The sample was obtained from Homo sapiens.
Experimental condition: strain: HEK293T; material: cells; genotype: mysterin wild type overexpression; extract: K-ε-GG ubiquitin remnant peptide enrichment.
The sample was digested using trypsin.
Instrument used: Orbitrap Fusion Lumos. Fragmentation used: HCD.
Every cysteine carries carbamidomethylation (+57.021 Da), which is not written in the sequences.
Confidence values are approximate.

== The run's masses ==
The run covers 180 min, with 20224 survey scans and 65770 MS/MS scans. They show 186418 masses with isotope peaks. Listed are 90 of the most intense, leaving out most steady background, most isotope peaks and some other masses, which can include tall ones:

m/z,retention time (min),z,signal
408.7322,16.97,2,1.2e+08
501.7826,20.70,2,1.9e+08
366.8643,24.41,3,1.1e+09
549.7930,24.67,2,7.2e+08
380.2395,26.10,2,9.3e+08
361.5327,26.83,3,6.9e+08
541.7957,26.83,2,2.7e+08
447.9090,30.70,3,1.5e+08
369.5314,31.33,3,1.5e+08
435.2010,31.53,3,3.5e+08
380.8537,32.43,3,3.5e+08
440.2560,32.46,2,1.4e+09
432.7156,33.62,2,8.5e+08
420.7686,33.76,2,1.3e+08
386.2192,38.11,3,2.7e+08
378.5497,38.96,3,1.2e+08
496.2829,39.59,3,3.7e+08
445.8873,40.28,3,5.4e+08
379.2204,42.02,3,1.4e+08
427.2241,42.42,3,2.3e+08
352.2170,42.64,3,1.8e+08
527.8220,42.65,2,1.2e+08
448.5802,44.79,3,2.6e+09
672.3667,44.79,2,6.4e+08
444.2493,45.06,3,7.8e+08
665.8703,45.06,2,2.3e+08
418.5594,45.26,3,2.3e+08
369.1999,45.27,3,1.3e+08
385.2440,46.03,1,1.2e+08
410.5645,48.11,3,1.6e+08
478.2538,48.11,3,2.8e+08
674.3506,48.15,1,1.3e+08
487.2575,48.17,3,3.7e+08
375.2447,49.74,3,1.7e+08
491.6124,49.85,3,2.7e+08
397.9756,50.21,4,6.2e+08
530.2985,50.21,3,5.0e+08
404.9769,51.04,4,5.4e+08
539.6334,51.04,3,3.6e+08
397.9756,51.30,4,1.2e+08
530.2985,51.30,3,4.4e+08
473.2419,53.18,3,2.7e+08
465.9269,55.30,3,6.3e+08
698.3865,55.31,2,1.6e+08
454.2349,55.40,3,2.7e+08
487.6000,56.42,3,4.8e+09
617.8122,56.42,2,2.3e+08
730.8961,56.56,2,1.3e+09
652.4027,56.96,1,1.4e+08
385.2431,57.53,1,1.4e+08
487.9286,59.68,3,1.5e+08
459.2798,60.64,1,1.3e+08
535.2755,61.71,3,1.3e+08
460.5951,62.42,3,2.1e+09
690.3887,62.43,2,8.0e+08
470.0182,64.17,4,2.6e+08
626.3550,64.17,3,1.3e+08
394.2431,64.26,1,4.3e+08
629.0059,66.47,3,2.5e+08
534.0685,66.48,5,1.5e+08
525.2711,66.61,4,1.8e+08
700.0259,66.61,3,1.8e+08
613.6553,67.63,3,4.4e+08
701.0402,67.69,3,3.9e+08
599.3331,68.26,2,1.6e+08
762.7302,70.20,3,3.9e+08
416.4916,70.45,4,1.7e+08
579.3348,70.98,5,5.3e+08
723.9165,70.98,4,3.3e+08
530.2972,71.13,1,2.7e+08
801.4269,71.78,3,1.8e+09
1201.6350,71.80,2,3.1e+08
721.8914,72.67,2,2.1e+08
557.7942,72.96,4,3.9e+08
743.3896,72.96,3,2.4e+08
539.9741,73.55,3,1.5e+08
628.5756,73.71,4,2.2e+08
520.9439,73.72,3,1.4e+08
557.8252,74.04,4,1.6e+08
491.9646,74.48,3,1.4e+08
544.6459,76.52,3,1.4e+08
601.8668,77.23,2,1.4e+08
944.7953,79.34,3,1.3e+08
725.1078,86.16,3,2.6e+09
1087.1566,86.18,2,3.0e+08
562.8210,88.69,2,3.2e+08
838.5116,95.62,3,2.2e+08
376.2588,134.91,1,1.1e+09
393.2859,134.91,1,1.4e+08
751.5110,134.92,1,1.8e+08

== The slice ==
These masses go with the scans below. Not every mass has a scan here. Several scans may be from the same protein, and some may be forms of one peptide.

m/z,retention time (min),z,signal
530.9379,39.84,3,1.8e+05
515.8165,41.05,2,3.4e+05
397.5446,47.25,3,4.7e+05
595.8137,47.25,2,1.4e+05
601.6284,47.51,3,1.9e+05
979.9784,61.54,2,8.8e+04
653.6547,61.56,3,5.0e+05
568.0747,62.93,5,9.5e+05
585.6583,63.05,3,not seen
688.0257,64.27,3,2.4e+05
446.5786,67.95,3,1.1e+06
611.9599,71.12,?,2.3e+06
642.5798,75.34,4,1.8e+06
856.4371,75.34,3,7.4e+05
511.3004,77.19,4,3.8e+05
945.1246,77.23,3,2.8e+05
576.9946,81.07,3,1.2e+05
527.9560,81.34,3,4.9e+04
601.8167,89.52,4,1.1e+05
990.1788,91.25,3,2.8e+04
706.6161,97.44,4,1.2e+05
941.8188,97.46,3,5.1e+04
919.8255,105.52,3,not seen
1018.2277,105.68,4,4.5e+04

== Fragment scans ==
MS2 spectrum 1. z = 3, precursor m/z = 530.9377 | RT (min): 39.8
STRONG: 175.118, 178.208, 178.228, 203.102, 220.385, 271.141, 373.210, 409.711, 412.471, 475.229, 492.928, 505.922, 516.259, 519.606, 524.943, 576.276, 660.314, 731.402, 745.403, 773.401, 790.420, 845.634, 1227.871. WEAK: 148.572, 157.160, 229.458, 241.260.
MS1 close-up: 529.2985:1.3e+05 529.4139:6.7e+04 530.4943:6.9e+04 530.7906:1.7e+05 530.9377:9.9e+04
Top candidate: RPFDSGLK(gg)TEGNR (almost certain, 99%)
Source protein: Isoform IIa of Prolyl 4-hydroxylase subunit alpha-2 (P4HA2, O15460-2)
Interpreted peaks: 175.118 = y1+; 409.711 = y6++; 475.229 = y4+; 516.259 = b4+; 524.943 = p-H2O+++; 576.276 = y5+; 660.314 = b6+; 745.403 = a7+; 773.401 = b7+

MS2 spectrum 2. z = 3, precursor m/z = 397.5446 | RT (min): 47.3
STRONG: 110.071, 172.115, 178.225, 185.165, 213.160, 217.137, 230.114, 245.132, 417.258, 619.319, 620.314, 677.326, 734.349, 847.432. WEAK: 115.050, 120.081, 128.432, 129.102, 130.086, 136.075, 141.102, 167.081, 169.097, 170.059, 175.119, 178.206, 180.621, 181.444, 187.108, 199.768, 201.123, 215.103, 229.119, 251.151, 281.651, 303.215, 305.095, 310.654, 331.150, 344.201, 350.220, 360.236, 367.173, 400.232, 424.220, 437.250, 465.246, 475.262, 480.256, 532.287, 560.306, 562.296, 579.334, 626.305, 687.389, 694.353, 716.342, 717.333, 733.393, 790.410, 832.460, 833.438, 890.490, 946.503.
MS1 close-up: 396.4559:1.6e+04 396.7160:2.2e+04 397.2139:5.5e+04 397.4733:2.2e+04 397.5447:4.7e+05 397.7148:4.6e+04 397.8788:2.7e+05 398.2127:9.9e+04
Top candidate: MLVLDSDK(gg)R (almost certain, 99%)
Source protein: Mitogen-activated protein kinase 14 (MAPK14, Q16539)
Interpreted peaks: 175.119 = y1+; 185.165 = int(LV-CO); 201.123 = int(LD-CO); 213.160 = int(LV); 217.137 = a2+; 229.119 = int(LD); 245.132 = b2+; 344.201 = b3+; 400.232 = y2-NH3+; 417.258 = y2+; 424.220 = y6++; 465.246 = y7-NH3++; 532.287 = y3+; 619.319 = y4+; 716.342 = y5-H2O+; 734.349 = y5+; 847.432 = y6+; 946.503 = y7+

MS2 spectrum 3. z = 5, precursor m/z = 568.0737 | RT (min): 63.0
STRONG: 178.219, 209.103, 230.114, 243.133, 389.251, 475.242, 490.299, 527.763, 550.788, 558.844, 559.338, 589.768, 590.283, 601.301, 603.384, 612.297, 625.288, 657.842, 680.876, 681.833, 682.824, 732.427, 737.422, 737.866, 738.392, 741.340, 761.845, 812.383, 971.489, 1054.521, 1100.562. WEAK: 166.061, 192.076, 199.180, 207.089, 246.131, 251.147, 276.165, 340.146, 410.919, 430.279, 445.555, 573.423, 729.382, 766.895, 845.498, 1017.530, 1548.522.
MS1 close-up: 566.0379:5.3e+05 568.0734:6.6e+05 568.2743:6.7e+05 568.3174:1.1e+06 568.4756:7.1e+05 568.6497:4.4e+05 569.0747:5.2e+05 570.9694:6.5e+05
Top candidate: AHMESDKHLEALCLFK(gg)AEHWNR (almost certain, 99%)
Source protein: Nuclear pore complex protein Nup98-Nup96 (NUP98, P52948)
Interpreted peaks: 209.103 = b2+; 340.146 = b3+; 475.242 = y3+; 527.763 = y7++; 589.768 = b10++; 601.301 = y8++; 612.297 = y4+; 625.288 = b11++; 657.842 = y9++; 681.833 = b12++; 737.866 = y10++; 741.340 = y5+; 761.845 = b13++; 812.383 = y6+; 1054.521 = y7+

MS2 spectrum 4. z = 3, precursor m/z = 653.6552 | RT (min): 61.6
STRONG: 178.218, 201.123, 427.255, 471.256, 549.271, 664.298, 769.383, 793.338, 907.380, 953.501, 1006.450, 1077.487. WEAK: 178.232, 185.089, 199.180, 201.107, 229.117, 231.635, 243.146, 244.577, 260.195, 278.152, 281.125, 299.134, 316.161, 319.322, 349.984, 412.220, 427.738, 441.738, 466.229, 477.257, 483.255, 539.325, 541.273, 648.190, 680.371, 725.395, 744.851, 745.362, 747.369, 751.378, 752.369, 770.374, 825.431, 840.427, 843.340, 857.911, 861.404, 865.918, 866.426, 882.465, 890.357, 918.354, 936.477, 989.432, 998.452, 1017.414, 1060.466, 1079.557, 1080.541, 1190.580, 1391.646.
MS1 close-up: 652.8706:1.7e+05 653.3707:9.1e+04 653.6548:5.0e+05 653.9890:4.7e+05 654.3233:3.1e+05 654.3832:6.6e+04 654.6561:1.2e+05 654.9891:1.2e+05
Top candidate: DLK(gg)PSNLAVNEDCELK (almost certain, 99%)
Source protein: Mitogen-activated protein kinase 14 (MAPK14, Q16539)
Interpreted peaks: 201.123 = a2+; 229.117 = b2+; 260.195 = y2+; 281.125 = int(PSN-H2O); 299.134 = int(PSN); 412.220 = int(PSNL); 441.738 = b7++; 471.256 = b3+; 477.257 = b8++; 483.255 = int(PSNLA); 541.273 = int(K(gg)PSN); 549.271 = y4+; 664.298 = y5+; 744.851 = y13++; 751.378 = b6-H2O+; 769.383 = b6+; 793.338 = y6+; 865.918 = y14++; 866.426 = y14++ M+1; 882.465 = b7+; 890.357 = y7-NH3+; 907.380 = y7+; 936.477 = b8-NH3+; 953.501 = b8+; 989.432 = y8-NH3+; 1006.450 = y8+; 1060.466 = y9-NH3+; 1077.487 = y9+; 1190.580 = y10+; 1391.646 = y12+

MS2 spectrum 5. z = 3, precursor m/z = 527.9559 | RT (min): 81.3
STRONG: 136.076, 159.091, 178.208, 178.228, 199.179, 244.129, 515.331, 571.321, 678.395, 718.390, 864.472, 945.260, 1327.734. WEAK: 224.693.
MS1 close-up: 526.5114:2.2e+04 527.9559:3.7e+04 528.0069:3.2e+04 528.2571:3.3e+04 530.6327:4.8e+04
Top candidate: K(gg)GTAVFWYNLLR (highly likely, 90%)
Source protein: Isoform IIa of Prolyl 4-hydroxylase subunit alpha-2 (P4HA2, O15460-2) (or a close relative)
Interpreted peaks: 136.076 = imm Y; 159.091 = imm W; 515.331 = y4+; 571.321 = b5+; 678.395 = y5+; 718.390 = b6+; 864.472 = y6+

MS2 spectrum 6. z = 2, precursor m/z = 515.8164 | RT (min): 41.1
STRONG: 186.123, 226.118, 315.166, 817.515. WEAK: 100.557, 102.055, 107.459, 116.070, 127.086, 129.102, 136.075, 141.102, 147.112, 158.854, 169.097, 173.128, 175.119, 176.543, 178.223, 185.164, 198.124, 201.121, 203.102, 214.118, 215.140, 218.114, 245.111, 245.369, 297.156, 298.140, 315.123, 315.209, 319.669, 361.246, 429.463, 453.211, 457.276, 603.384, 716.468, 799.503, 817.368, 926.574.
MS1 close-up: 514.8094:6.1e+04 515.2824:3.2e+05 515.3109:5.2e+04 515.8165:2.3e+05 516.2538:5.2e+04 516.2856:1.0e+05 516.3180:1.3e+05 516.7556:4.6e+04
Top candidate: NVTLK(gg)TIK (almost certain, 99%)
Source protein: Nucleosome assembly protein 1-like 1 (NAP1L1, P55209) (or a close relative)
Interpreted peaks: 129.102 = y1-H2O+; 147.112 = y1+; 173.128 = int(VT-CO); 186.123 = a2+; 201.121 = int(VT); 214.118 = b2+; 215.140 = int(TL); 297.156 = b3-H2O+; 298.140 = b3-NH3+; 315.166 = b3+; 361.246 = y3+; 457.276 = int(TLK(gg)); 603.384 = y4+; 716.468 = y5+; 799.503 = y6-H2O+; 817.515 = y6+

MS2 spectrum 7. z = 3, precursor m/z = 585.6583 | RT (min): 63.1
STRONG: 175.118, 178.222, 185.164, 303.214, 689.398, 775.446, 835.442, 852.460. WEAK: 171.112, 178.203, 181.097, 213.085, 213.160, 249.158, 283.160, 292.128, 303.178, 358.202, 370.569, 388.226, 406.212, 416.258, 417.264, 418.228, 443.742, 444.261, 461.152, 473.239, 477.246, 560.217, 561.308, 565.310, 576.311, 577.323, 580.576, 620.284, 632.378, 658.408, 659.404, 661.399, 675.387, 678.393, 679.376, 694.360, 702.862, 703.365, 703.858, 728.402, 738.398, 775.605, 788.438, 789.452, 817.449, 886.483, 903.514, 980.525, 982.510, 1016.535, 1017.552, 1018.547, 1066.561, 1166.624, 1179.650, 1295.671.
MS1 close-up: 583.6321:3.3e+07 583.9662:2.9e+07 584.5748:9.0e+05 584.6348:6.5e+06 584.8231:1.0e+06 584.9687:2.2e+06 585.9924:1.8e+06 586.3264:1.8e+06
Top candidate: K(gg)YAVLYQPLFDKR (almost certain, 99%)
Source protein: Nucleosome assembly protein 1-like 1 (NAP1L1, P55209)
Interpreted peaks: 171.112 = int(AV); 175.118 = y1+; 185.164 = int(VL-CO); 213.160 = int(VL); 283.160 = y4++; 292.128 = int(YQ); 303.214 = y2+; 388.226 = y6++; 406.212 = b2+; 418.228 = b6-NH3++; 443.742 = y7-NH3++; 473.239 = int(PLFD); 477.246 = b3+; 565.310 = y4+; 576.311 = b4+; 661.399 = a5+; 675.387 = y11++; 678.393 = y5+; 689.398 = b5+; 775.446 = y6+; 835.442 = b6-NH3+; 852.460 = b6+; 886.483 = y7-NH3+; 903.514 = y7+; 980.525 = b7+; 1066.561 = y8+; 1179.650 = y9+

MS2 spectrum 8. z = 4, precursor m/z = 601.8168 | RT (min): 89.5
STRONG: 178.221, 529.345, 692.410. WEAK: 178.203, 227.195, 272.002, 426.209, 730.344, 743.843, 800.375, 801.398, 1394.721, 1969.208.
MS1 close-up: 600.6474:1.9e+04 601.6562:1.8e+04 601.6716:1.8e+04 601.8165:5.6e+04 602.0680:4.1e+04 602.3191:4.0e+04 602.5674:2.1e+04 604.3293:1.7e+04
Top candidate: CQK(gg)LTDDHVQFLIYQILR (about even, 60%)
Source protein: Mitogen-activated protein kinase 14 (MAPK14, Q16539), if the peptide is right
Interpreted peaks: 529.345 = y4+; 692.410 = y5+; 743.843 = b11++; 800.375 = b12++

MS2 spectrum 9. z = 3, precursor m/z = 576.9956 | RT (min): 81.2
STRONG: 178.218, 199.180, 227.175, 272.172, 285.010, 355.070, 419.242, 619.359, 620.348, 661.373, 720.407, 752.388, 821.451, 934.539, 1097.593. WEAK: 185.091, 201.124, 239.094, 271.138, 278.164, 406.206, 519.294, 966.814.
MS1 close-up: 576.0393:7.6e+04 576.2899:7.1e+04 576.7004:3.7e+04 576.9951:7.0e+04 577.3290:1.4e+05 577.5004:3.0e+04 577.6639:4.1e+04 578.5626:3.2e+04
Top candidate: ILYK(gg)YLTTSLFPR (almost certain, 99%)
Source protein: Vacuolar fusion protein CCZ1 homolog (CCZ1, P86791)
Interpreted peaks: 199.180 = a2+; 201.124 = int(SL); 227.175 = b2+; 272.172 = y2+; 406.206 = int(YK(gg)); 419.242 = y3+; 519.294 = int(LYK(gg)); 619.359 = y5+; 661.373 = y10-H2O++; 720.407 = y6+; 821.451 = y7+; 934.539 = y8+; 1097.593 = y9+

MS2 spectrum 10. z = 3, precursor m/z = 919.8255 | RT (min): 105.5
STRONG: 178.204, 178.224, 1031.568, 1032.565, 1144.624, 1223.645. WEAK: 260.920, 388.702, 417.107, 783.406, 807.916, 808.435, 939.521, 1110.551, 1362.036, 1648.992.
Top candidate: PGLLLCEPTELYNILNQATK(gg)LSR (highly likely, 90%)
Source protein: Serine/threonine/tyrosine-interacting-like protein 1 (STYXL1, Q9Y6J8)
Interpreted peaks: 783.406 = b7+; 939.521 = y15++; 1031.568 = y8+; 1110.551 = b10+; 1144.624 = y9+; 1223.645 = b11+

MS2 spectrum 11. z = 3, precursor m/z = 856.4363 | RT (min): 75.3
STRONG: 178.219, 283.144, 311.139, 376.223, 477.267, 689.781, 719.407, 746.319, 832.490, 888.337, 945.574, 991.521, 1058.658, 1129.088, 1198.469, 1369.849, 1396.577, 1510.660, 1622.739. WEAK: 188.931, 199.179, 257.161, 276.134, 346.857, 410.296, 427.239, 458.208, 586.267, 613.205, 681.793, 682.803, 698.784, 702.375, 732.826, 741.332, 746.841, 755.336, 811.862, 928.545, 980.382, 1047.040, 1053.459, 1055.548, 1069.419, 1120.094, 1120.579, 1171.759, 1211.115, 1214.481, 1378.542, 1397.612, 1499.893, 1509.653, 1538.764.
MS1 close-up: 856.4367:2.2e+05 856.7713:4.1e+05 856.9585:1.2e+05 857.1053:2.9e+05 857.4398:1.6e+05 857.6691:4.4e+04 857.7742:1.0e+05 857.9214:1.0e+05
Top candidate: FYFQCEGHEPTLLLIK(gg)TTQK (almost certain, 99%)
Source protein: TBC1 domain family member 24 (TBC1D24, Q9ULP9)
Interpreted peaks: 257.161 = y2-H2O+; 276.134 = int(FQ); 283.144 = a2+; 311.139 = b2+; 376.223 = y3+; 458.208 = b3+; 477.267 = y4+; 586.267 = b4+; 689.781 = b11-H2O++; 698.784 = b11++; 702.375 = y5-NH3+; 719.407 = y5+; 746.319 = b12-H2O++; 755.336 = b12++; 811.862 = b13++; 832.490 = y6+; 928.545 = y7-NH3+; 945.574 = y7+; 991.521 = y16++; 1047.040 = y17-NH3++; 1055.548 = y17++; 1058.658 = y8+; 1069.419 = b8+; 1120.094 = y18-H2O++; 1120.579 = y18-NH3++; 1129.088 = y18++; 1171.759 = y9+; 1198.469 = b9+; 1211.115 = b19++; 1369.849 = y11+; 1378.542 = b11-H2O+; 1396.577 = b11+; 1509.653 = b12+; 1510.660 = b12+ M+1; 1622.739 = b13+

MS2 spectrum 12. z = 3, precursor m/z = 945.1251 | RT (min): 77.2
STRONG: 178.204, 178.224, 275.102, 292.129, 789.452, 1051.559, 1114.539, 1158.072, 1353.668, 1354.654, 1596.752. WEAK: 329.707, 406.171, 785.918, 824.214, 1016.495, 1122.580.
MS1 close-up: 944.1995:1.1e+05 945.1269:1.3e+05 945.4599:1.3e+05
Top candidate: YQNLSPVGSGAYGSVCAAFDTK(gg)TGLR (highly likely, 90%)
Source protein: Mitogen-activated protein kinase 14 (MAPK14, Q16539)
Interpreted peaks: 275.102 = b2-NH3+; 292.129 = b2+; 406.171 = b3+; 789.452 = y6+; 1016.495 = y19++; 1051.559 = y8+; 1114.539 = y21++; 1122.580 = y9+; 1158.072 = y22++; 1353.668 = y11+; 1596.752 = y14+

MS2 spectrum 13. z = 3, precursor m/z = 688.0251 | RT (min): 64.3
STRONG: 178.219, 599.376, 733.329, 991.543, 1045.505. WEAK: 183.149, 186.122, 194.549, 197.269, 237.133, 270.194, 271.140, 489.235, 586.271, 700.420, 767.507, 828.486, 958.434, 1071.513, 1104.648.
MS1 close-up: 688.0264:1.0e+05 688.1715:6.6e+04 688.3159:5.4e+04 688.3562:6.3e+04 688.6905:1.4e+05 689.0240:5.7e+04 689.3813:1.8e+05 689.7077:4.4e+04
Top candidate: KPDEDMK(gg)LYQTPLELK (more likely than not, 80%); else K(gg)PDEDMKLYQTPLELK (less likely, 5%)
These differ only in where the modification sits.
Source protein: Nuclear pore complex protein Nup98-Nup96 (NUP98, P52948)
Interpreted peaks, taking the likeliest candidate: 599.376 = y5+; 700.420 = y6+; 828.486 = y7+; 958.434 = b7+; 991.543 = y8+; 1071.513 = b8+; 1104.648 = y9+

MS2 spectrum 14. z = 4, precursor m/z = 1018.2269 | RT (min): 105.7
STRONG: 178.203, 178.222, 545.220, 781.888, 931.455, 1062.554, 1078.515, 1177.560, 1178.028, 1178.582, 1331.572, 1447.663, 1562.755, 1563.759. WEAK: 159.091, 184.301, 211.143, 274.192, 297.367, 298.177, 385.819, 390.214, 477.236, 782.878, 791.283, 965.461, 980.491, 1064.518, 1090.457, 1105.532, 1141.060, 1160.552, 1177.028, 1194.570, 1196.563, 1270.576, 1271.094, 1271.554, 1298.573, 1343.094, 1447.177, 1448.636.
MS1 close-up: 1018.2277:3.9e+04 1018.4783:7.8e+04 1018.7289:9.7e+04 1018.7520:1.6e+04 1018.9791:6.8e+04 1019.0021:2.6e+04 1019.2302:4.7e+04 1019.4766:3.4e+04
Top candidate: no confident match

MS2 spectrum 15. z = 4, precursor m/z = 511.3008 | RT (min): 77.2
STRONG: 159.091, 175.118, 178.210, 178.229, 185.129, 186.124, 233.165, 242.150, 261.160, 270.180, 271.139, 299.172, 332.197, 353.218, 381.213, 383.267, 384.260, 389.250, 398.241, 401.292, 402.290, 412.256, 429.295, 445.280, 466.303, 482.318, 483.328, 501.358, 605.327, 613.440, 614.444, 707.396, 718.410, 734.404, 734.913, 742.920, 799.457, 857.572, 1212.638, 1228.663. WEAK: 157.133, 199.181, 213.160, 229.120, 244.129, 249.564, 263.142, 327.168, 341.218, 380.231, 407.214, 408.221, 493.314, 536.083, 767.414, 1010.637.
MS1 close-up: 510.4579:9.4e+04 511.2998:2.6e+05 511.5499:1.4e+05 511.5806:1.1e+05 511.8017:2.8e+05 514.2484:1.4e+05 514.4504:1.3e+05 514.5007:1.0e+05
Top candidate: IFALLAGKPVWQLSEK(gg)K (almost certain, 99%)
Source protein: Nuclear pore complex protein Nup98-Nup96 (NUP98, P52948)
Interpreted peaks: 159.091 = imm W; 233.165 = a2+; 242.150 = int(LAG); 261.160 = b2+; 332.197 = b3+; 389.250 = y2+; 445.280 = b4+; 605.327 = y4+; 707.396 = y11++; 718.410 = y5+; 734.404 = y12-NH3++; 742.920 = y12++; 799.457 = y13++; 1010.637 = b10+; 1228.663 = y9+

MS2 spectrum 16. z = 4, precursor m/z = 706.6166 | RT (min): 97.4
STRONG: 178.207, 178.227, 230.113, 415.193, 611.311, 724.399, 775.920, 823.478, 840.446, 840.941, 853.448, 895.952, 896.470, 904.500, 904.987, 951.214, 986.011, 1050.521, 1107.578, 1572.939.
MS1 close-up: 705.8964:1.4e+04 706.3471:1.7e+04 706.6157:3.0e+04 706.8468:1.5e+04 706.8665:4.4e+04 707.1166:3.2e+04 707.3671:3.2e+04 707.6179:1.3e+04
Top candidate: DGK(gg)PVIEYQEEELLDKVYSSVLR (highly likely, 90%)
Source protein: Vacuolar fusion protein CCZ1 homolog (CCZ1, P86791)
Interpreted peaks: 415.193 = b3+; 611.311 = b5+; 724.399 = b6+; 775.920 = y13++; 823.478 = y7+; 840.446 = y14++; 840.941 = y14++ M+1; 853.448 = b7+; 895.952 = y15-NH3++; 986.011 = y16++; 1050.521 = b17++

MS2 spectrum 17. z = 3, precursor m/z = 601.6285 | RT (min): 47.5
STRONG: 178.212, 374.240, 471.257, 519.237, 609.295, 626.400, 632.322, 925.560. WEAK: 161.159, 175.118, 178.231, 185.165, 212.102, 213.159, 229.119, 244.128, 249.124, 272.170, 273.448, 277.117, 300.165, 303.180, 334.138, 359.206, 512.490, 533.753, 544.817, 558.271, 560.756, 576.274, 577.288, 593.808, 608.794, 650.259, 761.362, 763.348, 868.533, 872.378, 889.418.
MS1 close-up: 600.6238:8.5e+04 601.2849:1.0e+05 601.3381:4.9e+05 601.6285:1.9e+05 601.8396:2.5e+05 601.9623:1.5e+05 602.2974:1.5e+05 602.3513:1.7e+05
Top candidate: LPSK(gg)ADTSQEICSPR (almost certain, 99%)
Source protein: Nuclear pore complex protein Nup98-Nup96 (NUP98, P52948)
Interpreted peaks: 175.118 = y1+; 272.170 = y2+; 359.206 = y3+; 519.237 = y4+; 577.288 = b10-H2O++; 632.322 = y5+; 761.362 = y6+; 872.378 = y7-NH3+; 889.418 = y7+

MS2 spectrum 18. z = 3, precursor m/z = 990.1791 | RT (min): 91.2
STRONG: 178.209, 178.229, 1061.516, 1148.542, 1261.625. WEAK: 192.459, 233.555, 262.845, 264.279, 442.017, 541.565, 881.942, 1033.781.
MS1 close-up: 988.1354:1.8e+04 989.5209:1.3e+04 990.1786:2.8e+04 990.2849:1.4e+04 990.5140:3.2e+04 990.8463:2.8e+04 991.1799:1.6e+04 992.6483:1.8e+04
Top candidate: SLVGGLLQSK(gg)FTSGAFLSPSVSVQECR (about even, 60%)
Source protein: Nuclear pore complex protein Nup98-Nup96 (NUP98, P52948), if the peptide is right
Interpreted peaks: 1061.516 = y9+; 1148.542 = y10+; 1261.625 = y11+

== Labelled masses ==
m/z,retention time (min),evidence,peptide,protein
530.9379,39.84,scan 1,RPFDSGLK(gg)TEGNR,P4HA2
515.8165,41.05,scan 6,NVTLK(gg)TIK,NAP1L1 (or a close relative)
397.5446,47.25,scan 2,MLVLDSDK(gg)R,MAPK14
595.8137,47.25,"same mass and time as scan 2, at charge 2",MLVLDSDK(gg)R,MAPK14
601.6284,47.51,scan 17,LPSK(gg)ADTSQEICSPR,NUP98
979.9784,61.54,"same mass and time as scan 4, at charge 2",DLK(gg)PSNLAVNEDCELK,MAPK14
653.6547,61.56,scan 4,DLK(gg)PSNLAVNEDCELK,MAPK14
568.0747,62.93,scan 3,AHMESDKHLEALCLFK(gg)AEHWNR,NUP98
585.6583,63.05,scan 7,K(gg)YAVLYQPLFDKR,NAP1L1
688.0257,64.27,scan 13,KPDEDMK(gg)LYQTPLELK (site uncertain),NUP98
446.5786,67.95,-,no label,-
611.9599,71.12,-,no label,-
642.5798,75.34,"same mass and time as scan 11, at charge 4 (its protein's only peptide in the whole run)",FYFQCEGHEPTLLLIK(gg)TTQK,TBC1D24 (rests on one peptide)
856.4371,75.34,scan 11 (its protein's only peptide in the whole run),FYFQCEGHEPTLLLIK(gg)TTQK,TBC1D24 (rests on one peptide)
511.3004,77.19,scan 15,IFALLAGKPVWQLSEK(gg)K,NUP98
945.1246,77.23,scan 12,YQNLSPVGSGAYGSVCAAFDTK(gg)TGLR,MAPK14
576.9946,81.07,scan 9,ILYK(gg)YLTTSLFPR,CCZ1
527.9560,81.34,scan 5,K(gg)GTAVFWYNLLR,P4HA2 (or a close relative)
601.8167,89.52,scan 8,CQK(gg)LTDDHVQFLIYQILR (uncertain),"MAPK14, if the peptide is right"
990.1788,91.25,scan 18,SLVGGLLQSK(gg)FTSGAFLSPSVSVQECR (uncertain),"NUP98, if the peptide is right"
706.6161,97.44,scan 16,DGK(gg)PVIEYQEEELLDKVYSSVLR,CCZ1
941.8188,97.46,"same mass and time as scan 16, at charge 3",DGK(gg)PVIEYQEEELLDKVYSSVLR,CCZ1
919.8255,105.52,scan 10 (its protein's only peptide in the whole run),PGLLLCEPTELYNILNQATK(gg)LSR,STYXL1 (rests on one peptide)
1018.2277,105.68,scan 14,no label,-

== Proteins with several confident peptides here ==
- Scans 1 and 5: 2 peptides of Isoform IIa of Prolyl 4-hydroxylase subunit alpha-2 (P4HA2, O15460-2). These scans cover residues 436-448 and 478-489 of its 533 residues. 1 of the peptides could also come from a close relative.
- Scans 2, 4 and 12: 3 peptides of Mitogen-activated protein kinase 14 (MAPK14, Q16539). These scans cover residues 24-49, 150-165 and 288-296 of its 360 residues. Scan 8 may belong here too.
- Scans 3, 13, 15 and 17: 4 peptides of Nuclear pore complex protein Nup98-Nup96 (NUP98, P52948). These scans cover residues 1016-1030, 1207-1222, 1398-1414 and 1624-1645 of its 1817 residues. Scan 18 may belong here too.
- Scans 6 and 7: 2 peptides of Nucleosome assembly protein 1-like 1 (NAP1L1, P55209). These scans cover residues 105-117 and 267-274 of its 391 residues. 1 of the peptides could also come from a close relative.
- Scans 9 and 16: 2 peptides of Vacuolar fusion protein CCZ1 homolog (CCZ1, P86791). These scans cover residues 117-139 and 243-255 of its 482 residues.